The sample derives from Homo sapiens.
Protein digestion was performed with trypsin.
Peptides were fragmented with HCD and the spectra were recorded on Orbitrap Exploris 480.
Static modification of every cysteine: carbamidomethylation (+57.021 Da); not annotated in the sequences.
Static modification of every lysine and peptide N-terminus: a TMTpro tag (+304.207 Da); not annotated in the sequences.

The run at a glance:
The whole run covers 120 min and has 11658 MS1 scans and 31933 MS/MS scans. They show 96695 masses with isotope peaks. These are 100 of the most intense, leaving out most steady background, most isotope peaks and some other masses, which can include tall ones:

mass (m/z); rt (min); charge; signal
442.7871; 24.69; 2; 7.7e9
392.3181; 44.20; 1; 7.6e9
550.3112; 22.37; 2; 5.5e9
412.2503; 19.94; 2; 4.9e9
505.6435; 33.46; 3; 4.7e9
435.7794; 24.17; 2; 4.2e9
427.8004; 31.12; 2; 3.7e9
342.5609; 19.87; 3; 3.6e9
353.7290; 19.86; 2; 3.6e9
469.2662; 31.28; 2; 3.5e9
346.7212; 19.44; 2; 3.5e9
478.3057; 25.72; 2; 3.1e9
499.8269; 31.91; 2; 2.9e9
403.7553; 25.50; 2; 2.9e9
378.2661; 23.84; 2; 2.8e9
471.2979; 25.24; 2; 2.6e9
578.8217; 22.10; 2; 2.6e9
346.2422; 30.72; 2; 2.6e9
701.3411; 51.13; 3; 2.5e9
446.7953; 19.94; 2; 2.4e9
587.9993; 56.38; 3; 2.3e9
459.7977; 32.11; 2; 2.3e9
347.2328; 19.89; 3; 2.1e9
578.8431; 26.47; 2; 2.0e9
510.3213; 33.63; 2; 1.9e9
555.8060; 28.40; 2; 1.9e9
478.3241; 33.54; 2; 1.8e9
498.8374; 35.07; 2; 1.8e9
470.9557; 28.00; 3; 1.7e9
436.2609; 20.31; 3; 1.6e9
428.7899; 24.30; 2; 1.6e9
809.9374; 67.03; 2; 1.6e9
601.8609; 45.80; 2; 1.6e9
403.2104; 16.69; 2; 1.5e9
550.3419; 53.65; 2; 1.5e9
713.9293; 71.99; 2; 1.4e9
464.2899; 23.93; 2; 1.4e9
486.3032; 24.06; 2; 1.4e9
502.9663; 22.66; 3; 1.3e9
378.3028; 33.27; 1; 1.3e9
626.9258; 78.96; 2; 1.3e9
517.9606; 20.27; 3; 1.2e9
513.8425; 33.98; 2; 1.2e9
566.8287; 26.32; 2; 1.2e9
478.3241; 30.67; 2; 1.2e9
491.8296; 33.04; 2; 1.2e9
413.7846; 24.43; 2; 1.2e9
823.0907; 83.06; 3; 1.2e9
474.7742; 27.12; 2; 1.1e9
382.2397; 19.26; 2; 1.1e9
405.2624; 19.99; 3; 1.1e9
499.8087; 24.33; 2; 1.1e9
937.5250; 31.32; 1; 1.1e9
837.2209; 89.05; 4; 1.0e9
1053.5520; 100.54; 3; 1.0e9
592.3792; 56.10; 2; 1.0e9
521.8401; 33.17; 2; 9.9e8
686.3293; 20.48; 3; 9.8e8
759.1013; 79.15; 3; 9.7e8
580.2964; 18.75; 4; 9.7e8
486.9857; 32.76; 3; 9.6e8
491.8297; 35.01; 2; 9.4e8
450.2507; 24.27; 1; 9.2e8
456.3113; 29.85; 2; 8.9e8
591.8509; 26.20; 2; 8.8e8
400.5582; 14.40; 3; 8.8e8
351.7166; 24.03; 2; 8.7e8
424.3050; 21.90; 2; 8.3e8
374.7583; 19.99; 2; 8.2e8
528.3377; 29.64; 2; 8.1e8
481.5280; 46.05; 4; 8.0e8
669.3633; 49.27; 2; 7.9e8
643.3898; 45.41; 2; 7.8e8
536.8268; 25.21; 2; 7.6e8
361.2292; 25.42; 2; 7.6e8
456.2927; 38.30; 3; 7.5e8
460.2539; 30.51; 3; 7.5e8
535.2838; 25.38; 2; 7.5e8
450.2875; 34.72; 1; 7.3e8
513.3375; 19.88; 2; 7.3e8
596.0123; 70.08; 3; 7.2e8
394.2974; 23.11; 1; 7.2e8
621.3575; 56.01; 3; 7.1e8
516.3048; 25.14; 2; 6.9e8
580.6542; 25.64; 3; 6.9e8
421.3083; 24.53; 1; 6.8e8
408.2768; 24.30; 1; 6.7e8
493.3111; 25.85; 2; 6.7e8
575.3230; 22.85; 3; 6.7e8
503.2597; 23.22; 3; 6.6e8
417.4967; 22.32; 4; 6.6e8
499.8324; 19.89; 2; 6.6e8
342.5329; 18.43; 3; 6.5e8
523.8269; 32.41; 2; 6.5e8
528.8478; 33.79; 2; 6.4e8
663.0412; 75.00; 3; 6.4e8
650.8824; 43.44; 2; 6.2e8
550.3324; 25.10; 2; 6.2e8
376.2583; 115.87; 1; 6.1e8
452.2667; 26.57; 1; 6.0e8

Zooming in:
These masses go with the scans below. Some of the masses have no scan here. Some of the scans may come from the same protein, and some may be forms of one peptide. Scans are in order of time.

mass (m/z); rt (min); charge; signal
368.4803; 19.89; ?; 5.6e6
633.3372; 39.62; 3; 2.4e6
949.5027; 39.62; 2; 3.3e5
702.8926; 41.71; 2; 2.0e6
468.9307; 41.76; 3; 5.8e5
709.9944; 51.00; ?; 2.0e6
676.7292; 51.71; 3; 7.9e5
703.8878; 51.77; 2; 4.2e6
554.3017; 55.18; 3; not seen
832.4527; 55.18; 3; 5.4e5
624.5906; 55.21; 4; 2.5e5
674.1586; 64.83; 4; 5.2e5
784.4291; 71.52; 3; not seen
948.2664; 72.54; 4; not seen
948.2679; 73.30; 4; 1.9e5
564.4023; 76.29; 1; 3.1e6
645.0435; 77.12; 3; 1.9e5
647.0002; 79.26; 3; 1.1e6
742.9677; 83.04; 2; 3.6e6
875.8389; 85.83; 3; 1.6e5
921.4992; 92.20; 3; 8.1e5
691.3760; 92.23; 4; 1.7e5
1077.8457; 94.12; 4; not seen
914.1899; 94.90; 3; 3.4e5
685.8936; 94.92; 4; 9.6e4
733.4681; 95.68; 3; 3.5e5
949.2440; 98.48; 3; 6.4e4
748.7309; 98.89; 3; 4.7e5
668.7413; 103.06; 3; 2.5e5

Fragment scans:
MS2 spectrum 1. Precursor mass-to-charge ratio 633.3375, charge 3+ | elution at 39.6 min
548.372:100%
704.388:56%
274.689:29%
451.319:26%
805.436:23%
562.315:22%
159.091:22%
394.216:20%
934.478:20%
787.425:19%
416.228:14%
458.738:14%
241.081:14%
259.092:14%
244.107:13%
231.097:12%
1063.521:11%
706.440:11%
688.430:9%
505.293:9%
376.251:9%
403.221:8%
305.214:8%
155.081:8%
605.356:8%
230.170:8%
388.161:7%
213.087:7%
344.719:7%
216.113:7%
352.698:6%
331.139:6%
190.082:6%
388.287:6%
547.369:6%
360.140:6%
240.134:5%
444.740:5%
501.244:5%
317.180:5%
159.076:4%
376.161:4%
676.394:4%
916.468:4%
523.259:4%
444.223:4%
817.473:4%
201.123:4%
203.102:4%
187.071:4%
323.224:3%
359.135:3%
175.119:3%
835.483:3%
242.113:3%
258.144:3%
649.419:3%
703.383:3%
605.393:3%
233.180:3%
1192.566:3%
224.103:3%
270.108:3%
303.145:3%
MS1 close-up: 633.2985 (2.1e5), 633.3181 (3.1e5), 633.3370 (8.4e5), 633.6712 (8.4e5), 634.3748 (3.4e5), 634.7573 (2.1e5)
Matched peaks:
* 451.319 = y1
* 548.372 = y2
* 274.689 = y2^2+
* 649.419 = y3
* 706.440 = y4
* 835.483 = y5
* 376.251 = b1
* 505.293 = b2
* 562.315 = b3
* 704.388 = b5
* 805.436 = b6
* 934.478 = b7
* 1063.521 = b8
* 1192.566 = b9
* 688.430 = y4-H2O
* 344.719 = y4-H2O^2+
* 817.473 = y5-H2O
* 787.425 = b6-H2O
* 916.468 = b7-H2O
* 676.394 = a5
* 159.076 = internal GT
* 187.071 = internal EG
* 203.102 = internal TE-CO
* 213.087 = internal TE-H2O
* 231.097 = internal TE
* 241.081 = internal EE-H2O
* 259.092 = internal EE
* 360.140 = internal TEE
* 305.214 = whole tag
Candidates:
  AEGAATEEEGTPK, 99%

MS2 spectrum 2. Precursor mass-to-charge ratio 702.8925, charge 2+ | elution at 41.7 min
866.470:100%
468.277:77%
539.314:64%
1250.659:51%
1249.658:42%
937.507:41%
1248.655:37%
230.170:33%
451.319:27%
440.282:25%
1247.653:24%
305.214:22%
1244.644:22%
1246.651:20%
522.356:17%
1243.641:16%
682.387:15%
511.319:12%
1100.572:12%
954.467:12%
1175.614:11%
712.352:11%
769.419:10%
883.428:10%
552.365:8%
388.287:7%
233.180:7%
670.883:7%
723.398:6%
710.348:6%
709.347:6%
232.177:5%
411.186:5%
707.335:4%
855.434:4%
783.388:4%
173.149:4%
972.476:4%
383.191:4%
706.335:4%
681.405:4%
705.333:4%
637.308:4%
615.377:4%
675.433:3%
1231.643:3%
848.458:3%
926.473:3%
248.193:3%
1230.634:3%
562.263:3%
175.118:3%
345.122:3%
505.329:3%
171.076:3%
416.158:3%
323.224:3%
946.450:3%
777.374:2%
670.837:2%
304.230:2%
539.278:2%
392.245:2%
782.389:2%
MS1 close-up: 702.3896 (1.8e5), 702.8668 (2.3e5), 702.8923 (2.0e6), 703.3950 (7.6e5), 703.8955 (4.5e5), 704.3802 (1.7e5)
Matched peaks:
* 451.319 = y1
* 522.356 = y2
* 682.387 = y3
* 769.419 = y4
* 866.470 = y5
* 937.507 = y6
* 468.277 = b1
* 539.314 = b2
* 723.398 = b4
* 883.428 = b5
* 954.467 = b6
* 505.329 = y2-NH3
* 848.458 = y5-H2O
* 440.282 = a1
* 511.319 = a2
* 855.434 = a5
* 926.473 = a6
* 345.122 = internal PSC
* 416.158 = internal APSC
* 305.214 = whole tag
Candidates:
  YAPSCAK, 99%

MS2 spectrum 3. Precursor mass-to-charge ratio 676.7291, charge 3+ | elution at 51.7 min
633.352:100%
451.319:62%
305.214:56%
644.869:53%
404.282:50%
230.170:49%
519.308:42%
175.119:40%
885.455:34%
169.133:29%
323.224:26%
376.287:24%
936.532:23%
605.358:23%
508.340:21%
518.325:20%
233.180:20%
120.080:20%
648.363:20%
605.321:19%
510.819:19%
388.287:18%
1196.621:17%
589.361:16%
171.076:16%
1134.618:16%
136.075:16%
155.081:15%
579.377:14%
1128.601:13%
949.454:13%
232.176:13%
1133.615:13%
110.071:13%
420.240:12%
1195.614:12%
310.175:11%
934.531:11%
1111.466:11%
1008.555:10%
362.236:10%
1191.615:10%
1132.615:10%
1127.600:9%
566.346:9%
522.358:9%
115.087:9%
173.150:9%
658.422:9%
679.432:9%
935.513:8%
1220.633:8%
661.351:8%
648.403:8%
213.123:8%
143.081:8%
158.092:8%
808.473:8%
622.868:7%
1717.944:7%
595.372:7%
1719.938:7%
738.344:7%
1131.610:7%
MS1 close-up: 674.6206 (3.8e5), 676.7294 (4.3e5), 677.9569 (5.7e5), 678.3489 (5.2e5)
Matched peaks:
* 451.319 = y1
* 566.346 = y2
* 679.432 = y3
* 808.473 = y4
* 1008.555 = y6
* 1220.633 = y8
* 510.819 = b4^2+
* 305.214 = whole tag
Candidates:
  KAPDAEELDK, 90%

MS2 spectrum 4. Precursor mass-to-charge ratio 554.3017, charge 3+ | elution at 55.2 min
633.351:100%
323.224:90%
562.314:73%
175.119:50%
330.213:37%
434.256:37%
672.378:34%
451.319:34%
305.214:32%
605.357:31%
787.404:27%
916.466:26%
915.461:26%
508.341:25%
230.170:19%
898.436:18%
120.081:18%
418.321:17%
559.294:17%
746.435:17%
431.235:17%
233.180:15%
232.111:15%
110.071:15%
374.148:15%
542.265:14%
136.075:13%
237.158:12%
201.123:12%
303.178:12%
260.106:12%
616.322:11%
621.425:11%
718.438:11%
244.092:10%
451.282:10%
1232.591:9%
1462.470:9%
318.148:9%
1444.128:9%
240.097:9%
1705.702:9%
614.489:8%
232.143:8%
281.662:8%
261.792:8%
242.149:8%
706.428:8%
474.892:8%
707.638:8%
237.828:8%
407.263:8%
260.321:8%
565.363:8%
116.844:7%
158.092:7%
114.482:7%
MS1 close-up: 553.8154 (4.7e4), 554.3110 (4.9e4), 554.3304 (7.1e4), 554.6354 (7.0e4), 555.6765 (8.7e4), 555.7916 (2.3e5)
Matched peaks:
* 175.119 = y1
* 303.178 = y2
* 431.235 = y3
* 559.294 = y4
* 672.378 = y5
* 787.404 = y6
* 915.461 = y7
* 434.256 = b1
* 562.314 = b2
* 633.351 = b3
* 746.435 = b4
* 158.092 = y1-NH3
* 542.265 = y4-NH3
* 898.436 = y7-NH3
* 616.322 = b3-NH3
* 605.357 = a3
* 718.438 = a4
* 242.149 = internal LQ
* 244.092 = internal QD
* 305.214 = whole tag
* 916.466 = y7 M+1
Candidates:
  EQALQDLQQQR, 99%

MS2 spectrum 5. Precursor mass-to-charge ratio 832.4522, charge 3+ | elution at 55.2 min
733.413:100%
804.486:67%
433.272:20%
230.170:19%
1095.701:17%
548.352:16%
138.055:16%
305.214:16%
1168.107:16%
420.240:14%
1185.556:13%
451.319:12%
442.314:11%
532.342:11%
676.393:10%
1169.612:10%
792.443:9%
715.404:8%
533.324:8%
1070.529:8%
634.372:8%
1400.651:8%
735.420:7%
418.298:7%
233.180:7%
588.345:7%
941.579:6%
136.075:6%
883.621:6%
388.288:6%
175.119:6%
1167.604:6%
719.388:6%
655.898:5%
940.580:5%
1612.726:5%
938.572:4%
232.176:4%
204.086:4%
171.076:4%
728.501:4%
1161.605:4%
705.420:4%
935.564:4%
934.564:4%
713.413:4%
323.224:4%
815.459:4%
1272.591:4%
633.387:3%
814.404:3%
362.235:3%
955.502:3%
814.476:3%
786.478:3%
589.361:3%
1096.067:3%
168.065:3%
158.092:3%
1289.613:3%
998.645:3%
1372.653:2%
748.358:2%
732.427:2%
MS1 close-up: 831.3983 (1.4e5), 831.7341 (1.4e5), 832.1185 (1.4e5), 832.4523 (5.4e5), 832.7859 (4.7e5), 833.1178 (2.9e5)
Matched peaks:
* 451.319 = y1
* 883.621 = y2
* 442.314 = y2^2+
* 998.645 = y3
* 1095.701 = y4
* 548.352 = y4^2+
* 655.898 = y6^2+
* 713.413 = y7^2+
* 420.240 = b1
* 533.324 = b2
* 634.372 = b3
* 735.420 = b4
* 792.443 = b5
* 955.502 = b6
* 1070.529 = b7
* 1185.556 = b8
* 1272.591 = b9
* 1400.651 = b10
* 1612.726 = b12
* 1372.653 = a10
* 136.075 = Y immonium
* 305.214 = whole tag
Candidates:
  DLTTGYDDSQPDKK, 99%

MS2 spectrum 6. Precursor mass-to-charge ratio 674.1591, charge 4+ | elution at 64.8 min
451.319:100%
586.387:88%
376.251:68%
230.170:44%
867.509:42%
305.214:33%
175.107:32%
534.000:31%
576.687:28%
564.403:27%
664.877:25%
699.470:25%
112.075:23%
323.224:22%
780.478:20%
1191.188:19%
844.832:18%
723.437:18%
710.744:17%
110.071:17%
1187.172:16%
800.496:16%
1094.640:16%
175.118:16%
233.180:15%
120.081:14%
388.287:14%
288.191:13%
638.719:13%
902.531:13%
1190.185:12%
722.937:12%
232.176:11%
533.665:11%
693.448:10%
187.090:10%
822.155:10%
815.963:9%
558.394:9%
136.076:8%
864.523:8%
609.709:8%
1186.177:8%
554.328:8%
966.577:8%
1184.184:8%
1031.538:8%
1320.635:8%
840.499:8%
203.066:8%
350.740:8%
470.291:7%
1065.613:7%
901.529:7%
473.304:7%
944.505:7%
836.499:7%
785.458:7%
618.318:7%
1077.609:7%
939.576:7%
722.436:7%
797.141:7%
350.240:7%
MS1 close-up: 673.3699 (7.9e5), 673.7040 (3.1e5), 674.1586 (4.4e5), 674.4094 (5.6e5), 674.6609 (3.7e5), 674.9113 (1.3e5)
Matched peaks:
* 451.319 = y1
* 564.403 = y2
* 693.448 = y3
* 780.478 = y4
* 867.509 = y5
* 966.577 = y6
* 1094.640 = y7
* 939.576 = b3
* 470.291 = b3^2+
* 800.496 = b6^2+
* 534.000 = b6^3+
* 864.523 = b7^2+
* 576.687 = b7^3+
* 609.709 = b8^3+
* 638.719 = b9^3+
* 1065.613 = b11^2+
* 710.744 = b11^3+
* 1077.609 = y7-NH3
* 305.214 = whole tag
Candidates:
  SKDKLDQVSSEIK, 99%

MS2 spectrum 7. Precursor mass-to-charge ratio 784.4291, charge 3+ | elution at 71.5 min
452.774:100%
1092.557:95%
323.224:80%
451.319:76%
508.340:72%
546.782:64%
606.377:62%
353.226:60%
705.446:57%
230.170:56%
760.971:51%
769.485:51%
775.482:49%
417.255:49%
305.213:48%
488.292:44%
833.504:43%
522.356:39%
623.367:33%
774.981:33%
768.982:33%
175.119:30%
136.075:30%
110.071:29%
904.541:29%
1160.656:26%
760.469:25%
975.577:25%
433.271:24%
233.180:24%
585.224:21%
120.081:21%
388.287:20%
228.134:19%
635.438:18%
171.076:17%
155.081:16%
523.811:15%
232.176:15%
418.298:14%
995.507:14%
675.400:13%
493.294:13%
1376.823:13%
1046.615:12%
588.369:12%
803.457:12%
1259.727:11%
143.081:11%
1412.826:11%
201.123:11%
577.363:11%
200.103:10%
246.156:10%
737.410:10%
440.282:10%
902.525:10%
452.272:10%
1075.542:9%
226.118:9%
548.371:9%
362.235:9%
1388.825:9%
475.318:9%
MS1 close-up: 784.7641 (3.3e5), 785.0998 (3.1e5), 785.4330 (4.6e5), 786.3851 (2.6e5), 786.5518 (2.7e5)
Matched peaks:
* 451.319 = y1
* 508.340 = y2
* 623.367 = y3
* 737.410 = y4
* 995.507 = y8
* 1092.557 = y9
* 546.782 = y9^2+
* 493.294 = b2
* 606.377 = b3
* 705.446 = b4
* 833.504 = b5
* 904.541 = b6
* 975.577 = b7
* 1046.615 = b8
* 1160.656 = b10
* 1259.727 = b11
* 588.369 = b3-H2O
* 200.103 = internal AAG
* 305.213 = whole tag
Candidates:
  TSIVQAAAGGVPGGGSNN[Deamidated]GK, 99%

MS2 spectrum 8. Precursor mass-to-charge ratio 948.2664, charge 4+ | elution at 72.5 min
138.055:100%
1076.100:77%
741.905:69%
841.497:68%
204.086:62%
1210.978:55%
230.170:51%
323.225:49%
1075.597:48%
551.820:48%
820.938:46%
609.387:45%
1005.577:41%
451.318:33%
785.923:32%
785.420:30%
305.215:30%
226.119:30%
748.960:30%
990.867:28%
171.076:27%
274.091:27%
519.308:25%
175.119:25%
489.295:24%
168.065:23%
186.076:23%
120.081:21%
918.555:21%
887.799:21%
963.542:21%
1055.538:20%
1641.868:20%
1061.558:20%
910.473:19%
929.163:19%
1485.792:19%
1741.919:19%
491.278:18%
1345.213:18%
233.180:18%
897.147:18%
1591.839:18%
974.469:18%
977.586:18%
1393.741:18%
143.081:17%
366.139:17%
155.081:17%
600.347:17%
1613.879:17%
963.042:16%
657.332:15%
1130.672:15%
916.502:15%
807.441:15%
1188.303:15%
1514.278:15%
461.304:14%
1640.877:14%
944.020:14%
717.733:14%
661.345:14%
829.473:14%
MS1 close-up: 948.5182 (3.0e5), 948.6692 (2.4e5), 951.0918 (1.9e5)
Matched peaks:
* 451.318 = y1
* 609.387 = y3
* 1130.672 = y8
* 748.960 = y11^2+
* 841.497 = y13^2+
* 963.042 = y15^2+
* 1075.597 = y17^2+
* 929.163 = y24^3+
* 1005.577 = b7
* 551.820 = b8^2+
* 600.347 = b9^2+
* 741.905 = b12^2+
* 785.420 = b13^2+
* 1640.877 = b14
* 820.938 = b14^2+
* 977.586 = a7
* 226.119 = internal GAP
* 120.081 = F immonium
* 305.215 = whole tag
* 785.923 = b13^2+ M+1
* 963.542 = y15^2+ M+1
* 1076.100 = y17^2+ M+1
* 1641.868 = b14 M+1
Candidates:
  TARPFGAPPPADSAPQQN[Deamidated]GQPLRPLVPDASK, 85%

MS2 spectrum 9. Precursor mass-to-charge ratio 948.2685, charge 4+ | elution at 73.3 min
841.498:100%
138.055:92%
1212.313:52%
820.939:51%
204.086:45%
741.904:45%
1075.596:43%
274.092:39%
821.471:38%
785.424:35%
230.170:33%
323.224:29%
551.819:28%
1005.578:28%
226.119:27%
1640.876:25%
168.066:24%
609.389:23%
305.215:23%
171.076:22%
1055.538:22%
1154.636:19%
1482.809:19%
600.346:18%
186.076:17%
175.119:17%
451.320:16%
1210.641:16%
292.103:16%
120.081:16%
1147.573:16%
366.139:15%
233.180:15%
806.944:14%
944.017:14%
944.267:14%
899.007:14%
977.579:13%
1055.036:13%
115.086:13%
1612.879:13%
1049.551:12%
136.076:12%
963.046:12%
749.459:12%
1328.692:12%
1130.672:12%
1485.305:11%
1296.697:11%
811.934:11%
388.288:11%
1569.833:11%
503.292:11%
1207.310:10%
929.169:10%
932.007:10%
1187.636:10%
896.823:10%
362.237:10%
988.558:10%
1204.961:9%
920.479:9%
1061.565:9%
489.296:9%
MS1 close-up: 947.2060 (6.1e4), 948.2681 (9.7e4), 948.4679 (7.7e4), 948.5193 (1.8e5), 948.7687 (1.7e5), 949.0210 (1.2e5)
Same precursor as scan 8. Shared peaks include scan 8's b14^2+, y1, y3, y8, y13^2+, y15^2+, y17^2+ and y24^3+.
Matched peaks:
* 451.320 = y1
* 609.389 = y3
* 821.471 = y5
* 1130.672 = y8
* 841.498 = y13^2+
* 899.007 = y14^2+
* 963.046 = y15^2+
* 1075.596 = y17^2+
* 1154.636 = y19^2+
* 896.823 = y23^3+
* 929.169 = y24^3+
* 1005.578 = b7
* 503.292 = b7^2+
* 551.819 = b8^2+
* 600.346 = b9^2+
* 1482.809 = b12
* 741.904 = b12^2+
* 1569.833 = b13
* 785.424 = b13^2+
* 1640.876 = b14
* 820.939 = b14^2+
* 1055.036 = b18^2+
* 1147.573 = b20^2+
* 1485.305 = b26^2+
* 988.558 = b7-NH3
* 811.934 = b14-H2O^2+
* 977.579 = a7
* 1612.879 = a14
* 944.017 = precursor-NH3^4+
* 226.119 = internal PQ
* 120.081 = F immonium
* 305.215 = whole tag
* 944.267 = precursor-NH3^4+ M+1
* 1055.538 = b18^2+ M+1
Candidates:
  TARPFGAPPPADSAPQQN[Deamidated]GQPLRPLVPDASK, 90%

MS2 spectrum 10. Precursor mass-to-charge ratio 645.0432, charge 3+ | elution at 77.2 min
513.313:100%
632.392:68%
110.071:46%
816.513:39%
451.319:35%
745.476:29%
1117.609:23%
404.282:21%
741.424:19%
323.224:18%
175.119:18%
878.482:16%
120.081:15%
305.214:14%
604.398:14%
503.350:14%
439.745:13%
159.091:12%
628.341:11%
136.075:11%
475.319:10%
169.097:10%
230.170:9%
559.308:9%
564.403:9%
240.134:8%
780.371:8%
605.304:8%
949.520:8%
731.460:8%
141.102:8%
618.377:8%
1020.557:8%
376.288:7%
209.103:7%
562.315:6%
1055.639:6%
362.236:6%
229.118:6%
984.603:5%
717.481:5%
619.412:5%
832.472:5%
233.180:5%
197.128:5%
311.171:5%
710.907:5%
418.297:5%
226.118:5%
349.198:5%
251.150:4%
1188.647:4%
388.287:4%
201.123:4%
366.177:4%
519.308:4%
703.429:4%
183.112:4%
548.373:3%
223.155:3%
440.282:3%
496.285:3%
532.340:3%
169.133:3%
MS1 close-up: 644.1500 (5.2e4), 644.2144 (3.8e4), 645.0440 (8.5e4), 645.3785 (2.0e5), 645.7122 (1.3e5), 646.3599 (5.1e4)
Matched peaks:
* 175.119 = y1
* 513.313 = y4
* 628.341 = y5
* 741.424 = y6
* 878.482 = y7
* 439.745 = y7^2+
* 949.520 = y8
* 1020.557 = y9
* 1117.609 = y10
* 559.308 = y10^2+
* 1188.647 = y11
* 404.282 = b1
* 503.350 = b2
* 632.392 = b3
* 745.476 = b4
* 816.513 = b5
* 984.603 = b7
* 1055.639 = b8
* 710.907 = b11^2+
* 496.285 = y4-NH3
* 376.288 = a1
* 604.398 = a3
* 717.481 = a4
* 141.102 = internal AP-CO
* 169.097 = internal AP
* 201.123 = internal VE-CO
* 209.103 = internal AH
* 223.155 = internal HL-CO
* 226.118 = internal PQ
* 229.118 = internal VE
* 240.134 = internal APA
* 251.150 = internal HL
* 311.171 = internal APAA
* 366.177 = internal HLD
* 605.304 = internal PAAHLD
* 110.071 = H immonium
* 305.214 = whole tag
Candidates:
  VVEIAPAAHLDPQLR, 99%

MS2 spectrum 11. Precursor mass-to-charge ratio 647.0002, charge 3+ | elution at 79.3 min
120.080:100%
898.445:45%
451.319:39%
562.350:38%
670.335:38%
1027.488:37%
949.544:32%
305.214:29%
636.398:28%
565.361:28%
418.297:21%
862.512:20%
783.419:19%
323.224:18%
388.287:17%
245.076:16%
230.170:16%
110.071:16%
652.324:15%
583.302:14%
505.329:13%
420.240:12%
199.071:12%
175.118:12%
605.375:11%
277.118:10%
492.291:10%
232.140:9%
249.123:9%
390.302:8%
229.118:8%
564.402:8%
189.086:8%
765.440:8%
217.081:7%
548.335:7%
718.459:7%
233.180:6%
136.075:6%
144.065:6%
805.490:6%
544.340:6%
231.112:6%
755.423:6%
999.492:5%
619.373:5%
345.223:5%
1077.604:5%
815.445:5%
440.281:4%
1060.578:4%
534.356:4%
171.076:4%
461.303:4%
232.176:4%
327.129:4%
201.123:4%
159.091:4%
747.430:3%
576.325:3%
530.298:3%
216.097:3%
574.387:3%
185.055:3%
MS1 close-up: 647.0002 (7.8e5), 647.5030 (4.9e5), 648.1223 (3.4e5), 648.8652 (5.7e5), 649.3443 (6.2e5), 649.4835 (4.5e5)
Matched peaks:
* 451.319 = y1
* 565.361 = y2
* 636.398 = y3
* 765.440 = y4
* 420.240 = b1
* 583.302 = b2
* 670.335 = b3
* 783.419 = b4
* 898.445 = b5
* 1027.488 = b6
* 548.335 = y2-NH3
* 619.373 = y3-NH3
* 747.430 = y4-H2O
* 652.324 = b3-H2O
* 755.423 = a4
* 999.492 = a6
* 201.123 = internal SL
* 217.081 = internal DE-CO
* 229.118 = internal LD
* 245.076 = internal DE
* 249.123 = internal EF-CO
* 277.118 = internal EF
* 120.080 = F immonium
* 136.075 = Y immonium
* 305.214 = whole tag
Candidates:
  DYSLDEFEANK, 99%

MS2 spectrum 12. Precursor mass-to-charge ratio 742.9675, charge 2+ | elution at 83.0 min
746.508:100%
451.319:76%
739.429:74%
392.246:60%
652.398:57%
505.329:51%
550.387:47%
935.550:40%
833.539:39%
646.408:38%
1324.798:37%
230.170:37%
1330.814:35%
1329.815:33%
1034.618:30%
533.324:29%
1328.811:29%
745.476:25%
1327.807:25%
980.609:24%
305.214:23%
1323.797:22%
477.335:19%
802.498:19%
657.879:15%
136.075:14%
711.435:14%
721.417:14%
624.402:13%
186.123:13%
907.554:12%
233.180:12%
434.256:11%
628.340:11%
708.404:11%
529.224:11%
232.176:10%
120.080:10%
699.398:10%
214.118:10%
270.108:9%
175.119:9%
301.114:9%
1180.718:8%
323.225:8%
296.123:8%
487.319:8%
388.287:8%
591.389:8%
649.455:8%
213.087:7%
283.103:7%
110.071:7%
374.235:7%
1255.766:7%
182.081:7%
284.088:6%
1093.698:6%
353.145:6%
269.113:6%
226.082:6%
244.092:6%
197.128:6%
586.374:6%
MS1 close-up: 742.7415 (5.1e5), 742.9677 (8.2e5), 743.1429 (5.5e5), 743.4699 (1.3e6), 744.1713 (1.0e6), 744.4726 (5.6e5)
Matched peaks:
* 451.319 = y1
* 550.387 = y2
* 649.455 = y3
* 746.508 = y4
* 833.539 = y5
* 980.609 = y6
* 1093.698 = y7
* 392.246 = b1
* 505.329 = b2
* 652.398 = b3
* 739.429 = b4
* 935.550 = b6
* 1034.618 = b7
* 487.319 = b2-H2O
* 721.417 = b4-H2O
* 477.335 = a2
* 624.402 = a3
* 711.435 = a4
* 907.554 = a6
* 197.128 = internal PV
* 120.080 = F immonium
* 305.214 = whole tag
Candidates:
  SIFSPVVK, 99%

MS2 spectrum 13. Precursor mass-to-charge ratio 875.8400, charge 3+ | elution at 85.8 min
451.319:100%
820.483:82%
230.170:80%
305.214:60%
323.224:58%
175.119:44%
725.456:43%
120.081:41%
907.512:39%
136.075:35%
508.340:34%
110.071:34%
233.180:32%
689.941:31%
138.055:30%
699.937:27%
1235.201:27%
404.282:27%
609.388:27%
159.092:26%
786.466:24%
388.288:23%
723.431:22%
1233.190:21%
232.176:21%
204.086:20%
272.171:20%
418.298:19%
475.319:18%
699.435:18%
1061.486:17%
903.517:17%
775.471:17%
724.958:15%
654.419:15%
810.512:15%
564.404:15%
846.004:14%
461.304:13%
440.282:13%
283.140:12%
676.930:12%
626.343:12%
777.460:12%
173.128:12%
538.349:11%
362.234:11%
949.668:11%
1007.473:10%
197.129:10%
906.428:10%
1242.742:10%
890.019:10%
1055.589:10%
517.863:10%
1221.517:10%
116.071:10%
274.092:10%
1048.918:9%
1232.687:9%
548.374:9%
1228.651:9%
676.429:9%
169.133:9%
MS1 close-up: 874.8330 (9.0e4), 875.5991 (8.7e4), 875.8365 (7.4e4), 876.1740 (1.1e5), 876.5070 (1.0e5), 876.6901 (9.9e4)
Matched peaks: -
Candidates: unknown

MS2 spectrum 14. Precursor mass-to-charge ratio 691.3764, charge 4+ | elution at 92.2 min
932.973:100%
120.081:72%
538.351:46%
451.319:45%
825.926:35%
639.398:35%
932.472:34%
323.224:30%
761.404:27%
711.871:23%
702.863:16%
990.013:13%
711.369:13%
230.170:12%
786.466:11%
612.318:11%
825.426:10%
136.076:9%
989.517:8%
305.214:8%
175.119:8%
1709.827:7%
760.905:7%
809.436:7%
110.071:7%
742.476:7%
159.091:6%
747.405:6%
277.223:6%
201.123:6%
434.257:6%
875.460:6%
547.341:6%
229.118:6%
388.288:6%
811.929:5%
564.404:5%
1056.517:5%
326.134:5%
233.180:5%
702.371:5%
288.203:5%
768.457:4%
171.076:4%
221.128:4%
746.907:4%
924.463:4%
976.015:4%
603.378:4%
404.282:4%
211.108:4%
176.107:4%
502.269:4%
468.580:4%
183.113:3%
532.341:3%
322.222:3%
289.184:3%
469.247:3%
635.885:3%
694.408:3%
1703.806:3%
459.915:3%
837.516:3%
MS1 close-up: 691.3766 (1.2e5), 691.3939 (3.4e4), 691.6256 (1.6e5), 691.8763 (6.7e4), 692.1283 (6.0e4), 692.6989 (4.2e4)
Matched peaks:
* 451.319 = y1
* 538.351 = y2
* 639.398 = y3
* 786.466 = y4
* 434.257 = b1
* 547.341 = b2
* 694.408 = b3
* 809.436 = b4
* 612.318 = b8^2+
* 711.369 = b10^2+
* 760.905 = b11^2+
* 825.426 = b12^2+
* 932.472 = b14^2+
* 768.457 = y4-H2O
* 702.371 = b10-H2O^2+
* 183.113 = internal TV-H2O
* 201.123 = internal TV
* 211.108 = internal VE-H2O
* 229.118 = internal VE
* 120.081 = F immonium
* 305.214 = whole tag
Candidates:
  EIFDSRGNPTVEVDLFTSK, 99%

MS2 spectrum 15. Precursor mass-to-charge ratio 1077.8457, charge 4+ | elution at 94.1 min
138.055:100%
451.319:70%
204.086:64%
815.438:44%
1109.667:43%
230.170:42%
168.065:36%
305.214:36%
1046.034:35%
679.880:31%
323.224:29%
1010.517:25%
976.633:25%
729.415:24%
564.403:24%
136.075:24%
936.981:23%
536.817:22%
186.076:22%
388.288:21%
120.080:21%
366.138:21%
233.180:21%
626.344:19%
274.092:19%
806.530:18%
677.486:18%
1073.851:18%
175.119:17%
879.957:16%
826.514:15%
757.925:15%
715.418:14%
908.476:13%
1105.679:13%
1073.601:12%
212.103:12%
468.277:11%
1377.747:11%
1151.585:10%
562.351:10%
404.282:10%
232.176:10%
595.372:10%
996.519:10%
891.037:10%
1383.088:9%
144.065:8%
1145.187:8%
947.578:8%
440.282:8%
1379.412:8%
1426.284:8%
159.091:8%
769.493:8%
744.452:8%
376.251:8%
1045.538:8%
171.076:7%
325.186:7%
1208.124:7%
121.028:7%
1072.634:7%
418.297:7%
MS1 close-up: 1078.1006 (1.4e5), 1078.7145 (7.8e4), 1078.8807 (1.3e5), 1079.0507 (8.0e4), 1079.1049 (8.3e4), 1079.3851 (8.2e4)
Matched peaks:
* 451.319 = y1
* 564.403 = y2
* 677.486 = y3
* 806.530 = y4
* 976.633 = y6
* 1105.679 = y7
* 769.493 = y8^2+
* 826.514 = y9^2+
* 891.037 = y10^2+
* 947.578 = y11^2+
* 1109.667 = y14^2+
* 1145.187 = y15^2+
* 1426.284 = y21^2+
* 468.277 = b1
* 1072.634 = b4
* 536.817 = b4^2+
* 679.880 = b7^2+
* 729.415 = b8^2+
* 757.925 = b9^2+
* 815.438 = b10^2+
* 879.957 = b11^2+
* 908.476 = b12^2+
* 936.981 = b13^2+
* 1010.517 = b14^2+
* 1046.034 = b15^2+
* 1151.585 = b17^2+
* 1208.124 = b18^2+
* 440.282 = a1
* 1073.601 = precursor-NH3^4+
* 212.103 = internal PN
* 325.186 = internal PNI
* 562.351 = internal KE
* 120.080 = F immonium
* 136.075 = Y immonium
* 305.214 = whole tag
* 1073.851 = precursor-NH3^4+ M+1
Candidates:
  YGKDATNVGDEGGFAPNILENKEGLELLK, 99%

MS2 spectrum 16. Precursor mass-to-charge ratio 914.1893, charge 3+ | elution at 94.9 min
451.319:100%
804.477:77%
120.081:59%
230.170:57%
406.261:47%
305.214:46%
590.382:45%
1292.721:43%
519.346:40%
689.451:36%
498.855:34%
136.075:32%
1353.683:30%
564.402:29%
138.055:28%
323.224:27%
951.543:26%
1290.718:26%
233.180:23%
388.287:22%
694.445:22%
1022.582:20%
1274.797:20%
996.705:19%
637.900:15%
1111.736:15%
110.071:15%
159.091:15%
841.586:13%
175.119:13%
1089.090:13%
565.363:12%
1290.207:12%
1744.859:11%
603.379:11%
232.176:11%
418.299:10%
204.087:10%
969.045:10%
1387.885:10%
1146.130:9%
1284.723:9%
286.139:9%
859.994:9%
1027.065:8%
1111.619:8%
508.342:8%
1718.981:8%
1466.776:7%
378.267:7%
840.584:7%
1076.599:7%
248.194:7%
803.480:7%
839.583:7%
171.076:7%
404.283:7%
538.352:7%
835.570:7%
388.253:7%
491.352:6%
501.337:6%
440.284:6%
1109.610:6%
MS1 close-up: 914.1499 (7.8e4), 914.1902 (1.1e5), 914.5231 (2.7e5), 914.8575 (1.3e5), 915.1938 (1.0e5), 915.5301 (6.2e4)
Matched peaks:
* 451.319 = y1
* 564.402 = y2
* 996.705 = y3
* 498.855 = y3^2+
* 1111.736 = y4
* 1274.797 = y5
* 637.900 = y5^2+
* 1387.885 = y6
* 694.445 = y6^2+
* 1718.981 = y9
* 859.994 = y9^2+
* 969.045 = y11^2+
* 1111.619 = y14^2+
* 406.261 = b1
* 519.346 = b2
* 590.382 = b3
* 689.451 = b4
* 804.477 = b5
* 951.543 = b6
* 1022.582 = b7
* 1109.610 = b8
* 1353.683 = b10
* 1466.776 = b11
* 1744.859 = b13
* 1089.090 = b14^2+
* 501.337 = b2-H2O
* 378.267 = a1
* 491.352 = a2
* 286.139 = internal AVD
* 120.081 = F immonium
* 136.075 = Y immonium
* 305.214 = whole tag
Candidates:
  TIAVDFASEDIYDKIK, 99%

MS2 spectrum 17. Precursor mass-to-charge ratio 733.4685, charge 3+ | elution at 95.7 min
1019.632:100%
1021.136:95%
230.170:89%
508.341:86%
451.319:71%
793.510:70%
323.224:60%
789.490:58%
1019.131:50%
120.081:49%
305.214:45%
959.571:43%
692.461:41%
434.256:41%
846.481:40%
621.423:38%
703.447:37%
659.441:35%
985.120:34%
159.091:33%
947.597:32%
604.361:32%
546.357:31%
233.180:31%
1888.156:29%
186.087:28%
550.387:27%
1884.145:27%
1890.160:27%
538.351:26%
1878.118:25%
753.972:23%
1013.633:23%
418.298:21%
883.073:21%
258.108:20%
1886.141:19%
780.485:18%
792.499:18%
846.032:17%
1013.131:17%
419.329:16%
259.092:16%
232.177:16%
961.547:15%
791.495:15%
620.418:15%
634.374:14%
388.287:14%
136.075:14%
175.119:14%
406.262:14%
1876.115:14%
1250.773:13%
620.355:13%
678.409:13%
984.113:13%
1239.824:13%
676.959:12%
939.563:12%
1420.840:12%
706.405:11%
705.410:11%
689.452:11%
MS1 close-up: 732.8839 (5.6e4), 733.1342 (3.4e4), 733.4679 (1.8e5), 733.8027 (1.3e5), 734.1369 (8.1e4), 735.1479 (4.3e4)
Matched peaks: -
Candidates: none found

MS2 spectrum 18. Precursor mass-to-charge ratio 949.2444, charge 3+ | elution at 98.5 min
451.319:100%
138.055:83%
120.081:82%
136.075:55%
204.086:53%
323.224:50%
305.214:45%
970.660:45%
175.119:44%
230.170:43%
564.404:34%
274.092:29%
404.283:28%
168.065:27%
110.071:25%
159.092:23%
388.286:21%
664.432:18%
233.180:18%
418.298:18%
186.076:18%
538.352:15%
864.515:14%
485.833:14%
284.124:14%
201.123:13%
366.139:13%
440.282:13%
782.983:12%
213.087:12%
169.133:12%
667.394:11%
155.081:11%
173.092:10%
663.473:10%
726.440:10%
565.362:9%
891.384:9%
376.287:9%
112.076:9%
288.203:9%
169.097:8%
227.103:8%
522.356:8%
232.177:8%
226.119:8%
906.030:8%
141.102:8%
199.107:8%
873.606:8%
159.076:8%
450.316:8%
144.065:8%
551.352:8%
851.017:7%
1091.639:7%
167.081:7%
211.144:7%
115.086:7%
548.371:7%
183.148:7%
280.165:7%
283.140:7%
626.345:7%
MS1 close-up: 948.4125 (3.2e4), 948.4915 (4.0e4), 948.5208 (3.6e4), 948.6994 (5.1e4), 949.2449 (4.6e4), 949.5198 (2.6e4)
Matched peaks:
* 451.319 = y1
* 564.404 = y2
* 663.473 = y3
* 873.606 = y5
* 970.660 = y6
* 485.833 = y6^2+
* 404.283 = b1
* 551.352 = b2
* 664.432 = b3
* 726.440 = b7^2+
* 782.983 = b8^2+
* 864.515 = b9^2+
* 1091.639 = b13^2+
* 376.287 = a1
* 120.081 = F immonium
* 136.075 = Y immonium
* 305.214 = whole tag
Candidates:
  VFLPKEELYM[Oxidation]PPLVIK as its M+1 isotope, 99%

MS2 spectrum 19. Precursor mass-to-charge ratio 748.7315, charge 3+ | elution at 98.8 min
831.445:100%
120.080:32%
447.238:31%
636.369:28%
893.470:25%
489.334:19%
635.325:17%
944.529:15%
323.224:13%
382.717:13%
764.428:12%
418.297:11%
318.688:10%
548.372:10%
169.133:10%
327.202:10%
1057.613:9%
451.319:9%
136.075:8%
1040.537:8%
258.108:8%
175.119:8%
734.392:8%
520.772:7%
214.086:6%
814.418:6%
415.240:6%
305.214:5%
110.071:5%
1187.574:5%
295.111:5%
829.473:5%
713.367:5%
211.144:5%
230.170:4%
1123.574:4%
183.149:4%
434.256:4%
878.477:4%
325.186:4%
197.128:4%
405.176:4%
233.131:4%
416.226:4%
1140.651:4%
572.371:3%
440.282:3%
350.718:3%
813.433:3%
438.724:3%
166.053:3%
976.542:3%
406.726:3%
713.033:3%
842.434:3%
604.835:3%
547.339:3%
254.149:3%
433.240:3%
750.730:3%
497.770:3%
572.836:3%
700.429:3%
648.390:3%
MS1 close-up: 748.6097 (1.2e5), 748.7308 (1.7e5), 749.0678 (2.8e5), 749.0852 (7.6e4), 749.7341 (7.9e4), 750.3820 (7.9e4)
Matched peaks:
* 175.119 = y1
* 635.325 = y6
* 734.392 = y7
* 831.445 = y8
* 416.226 = y8^2+
* 944.529 = y9
* 1057.613 = y10
* 418.297 = b1
* 489.334 = b2
* 636.369 = b3
* 764.428 = b4
* 893.470 = b5
* 1040.537 = b6
* 1187.574 = b7
* 814.418 = y8-NH3
* 1140.651 = y11-CH4SO
* 572.371 = b3-CH4SO
* 700.429 = b4-CH4SO
* 829.473 = b5-CH4SO
* 976.542 = b6-CH4SO
* 1123.574 = b7-CH4SO
* 169.133 = internal PV-CO
* 183.149 = internal LP-CO
* 197.128 = internal PV
* 211.144 = internal LP
* 254.149 = internal PVG
* 258.108 = internal QE
* 295.111 = internal FM[Oxidation]
* 325.186 = internal PVGA
* 405.176 = internal QEF
* 120.080 = F immonium
* 305.214 = whole tag
Candidates:
  LAM[Oxidation]QEFM[Oxidation]ILPVGAANFR, 99%

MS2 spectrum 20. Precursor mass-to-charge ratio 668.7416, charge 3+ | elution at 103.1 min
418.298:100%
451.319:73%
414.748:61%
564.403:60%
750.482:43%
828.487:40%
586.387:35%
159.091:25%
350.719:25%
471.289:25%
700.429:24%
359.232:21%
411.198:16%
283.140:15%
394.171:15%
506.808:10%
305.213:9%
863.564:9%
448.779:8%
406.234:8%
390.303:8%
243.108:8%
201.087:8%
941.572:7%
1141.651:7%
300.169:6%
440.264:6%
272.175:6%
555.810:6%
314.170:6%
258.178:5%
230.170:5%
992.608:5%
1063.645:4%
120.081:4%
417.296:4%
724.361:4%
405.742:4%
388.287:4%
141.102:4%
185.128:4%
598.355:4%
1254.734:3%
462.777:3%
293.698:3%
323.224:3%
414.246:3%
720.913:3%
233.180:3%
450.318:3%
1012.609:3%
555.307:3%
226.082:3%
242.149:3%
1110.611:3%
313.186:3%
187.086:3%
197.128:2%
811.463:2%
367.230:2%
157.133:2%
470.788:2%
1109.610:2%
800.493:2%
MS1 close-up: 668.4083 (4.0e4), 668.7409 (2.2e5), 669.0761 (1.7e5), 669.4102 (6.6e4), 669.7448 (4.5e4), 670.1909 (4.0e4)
Matched peaks:
* 451.319 = y1
* 564.403 = y2
* 750.482 = y3
* 863.564 = y4
* 992.608 = y5
* 1063.645 = y6
* 418.298 = b1
* 586.387 = b3
* 700.429 = b4
* 828.487 = b5
* 941.572 = b6
* 1012.609 = b7
* 1141.651 = b8
* 1254.734 = b9
* 367.230 = y3-NH3^2+
* 811.463 = b5-NH3
* 390.303 = a1
* 800.493 = a5
* 157.133 = internal LA-CO
* 185.128 = internal LA
* 201.087 = internal AE
* 242.149 = internal QL
* 243.108 = internal NQ
* 272.175 = internal LW-CO
* 283.140 = internal PAN
* 300.169 = internal LW
* 313.186 = internal QLA
* 314.170 = internal LAE
* 411.198 = internal PANQ
* 159.091 = W immonium
* 305.213 = whole tag
Candidates:
  IPANQLAELWLK, 99%

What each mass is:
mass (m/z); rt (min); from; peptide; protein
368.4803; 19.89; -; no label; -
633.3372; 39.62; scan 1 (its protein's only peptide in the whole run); AEGAATEEEGTPK; BASP1 (rests on one peptide)
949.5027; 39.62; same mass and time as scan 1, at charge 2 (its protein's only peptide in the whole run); AEGAATEEEGTPK; BASP1 (rests on one peptide)
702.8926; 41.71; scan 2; YAPSCAK; PDLIM7
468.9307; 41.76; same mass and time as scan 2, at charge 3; YAPSCAK; PDLIM7
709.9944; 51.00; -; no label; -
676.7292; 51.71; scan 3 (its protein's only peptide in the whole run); KAPDAEELDK; CPA4 (rests on one peptide)
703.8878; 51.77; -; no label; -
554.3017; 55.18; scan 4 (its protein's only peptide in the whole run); EQALQDLQQQR; EEA1 (rests on one peptide)
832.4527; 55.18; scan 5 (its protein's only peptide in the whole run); DLTTGYDDSQPDKK; PGM2 (rests on one peptide)
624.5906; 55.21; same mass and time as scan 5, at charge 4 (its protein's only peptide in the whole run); DLTTGYDDSQPDKK; PGM2 (rests on one peptide)
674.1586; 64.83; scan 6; SKDKLDQVSSEIK; HSD17B12
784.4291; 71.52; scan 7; TSIVQAAAGGVPGGGSNN[Deamidated]GK; PDLIM7
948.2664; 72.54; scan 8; TARPFGAPPPADSAPQQN[Deamidated]GQPLRPLVPDASK; PDLIM7
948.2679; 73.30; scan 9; TARPFGAPPPADSAPQQN[Deamidated]GQPLRPLVPDASK; PDLIM7
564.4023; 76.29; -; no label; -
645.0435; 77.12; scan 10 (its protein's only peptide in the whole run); VVEIAPAAHLDPQLR; PC (rests on one peptide)
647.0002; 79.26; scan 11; DYSLDEFEANK; MYOF
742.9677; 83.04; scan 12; SIFSPVVK; MYOF
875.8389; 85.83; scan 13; no label; -
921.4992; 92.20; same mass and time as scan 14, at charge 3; EIFDSRGNPTVEVDLFTSK; ENO1
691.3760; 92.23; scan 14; EIFDSRGNPTVEVDLFTSK; ENO1
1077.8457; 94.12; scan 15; YGKDATNVGDEGGFAPNILENKEGLELLK; ENO1
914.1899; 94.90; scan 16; TIAVDFASEDIYDKIK; HSD17B12
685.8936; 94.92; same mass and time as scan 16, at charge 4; TIAVDFASEDIYDKIK; HSD17B12
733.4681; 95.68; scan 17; no label; -
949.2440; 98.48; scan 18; VFLPKEELYM[Oxidation]PPLVIK as its M+1 isotope; MYOF
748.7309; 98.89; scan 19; LAM[Oxidation]QEFM[Oxidation]ILPVGAANFR; ENO1
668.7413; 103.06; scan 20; IPANQLAELWLK; MYOF

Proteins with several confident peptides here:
- Scans 2, 7, 8 and 9: 3 peptides of PDZ and LIM domain protein 7 (PDLIM7, Q9NR12). These scans cover residues 115-145, 259-278 and 337-343 of its 457 residues.
- Scans 6 and 16: 2 peptides of Very-long-chain 3-oxoacyl-CoA reductase (HSD17B12, Q53GQ0). These scans cover residues 83-95 and 104-119 of its 312 residues.
- Scans 11, 12, 18 and 20: 4 peptides of Myoferlin (MYOF, Q9NZM1). These scans cover residues 682-693, 1230-1237, 1361-1376 and 1704-1714 of its 2061 residues.
- Scans 14, 15 and 19: 3 peptides of Alpha-enolase (ENO1, P06733). These scans cover residues 10-28, 163-179 and 200-228 of its 434 residues.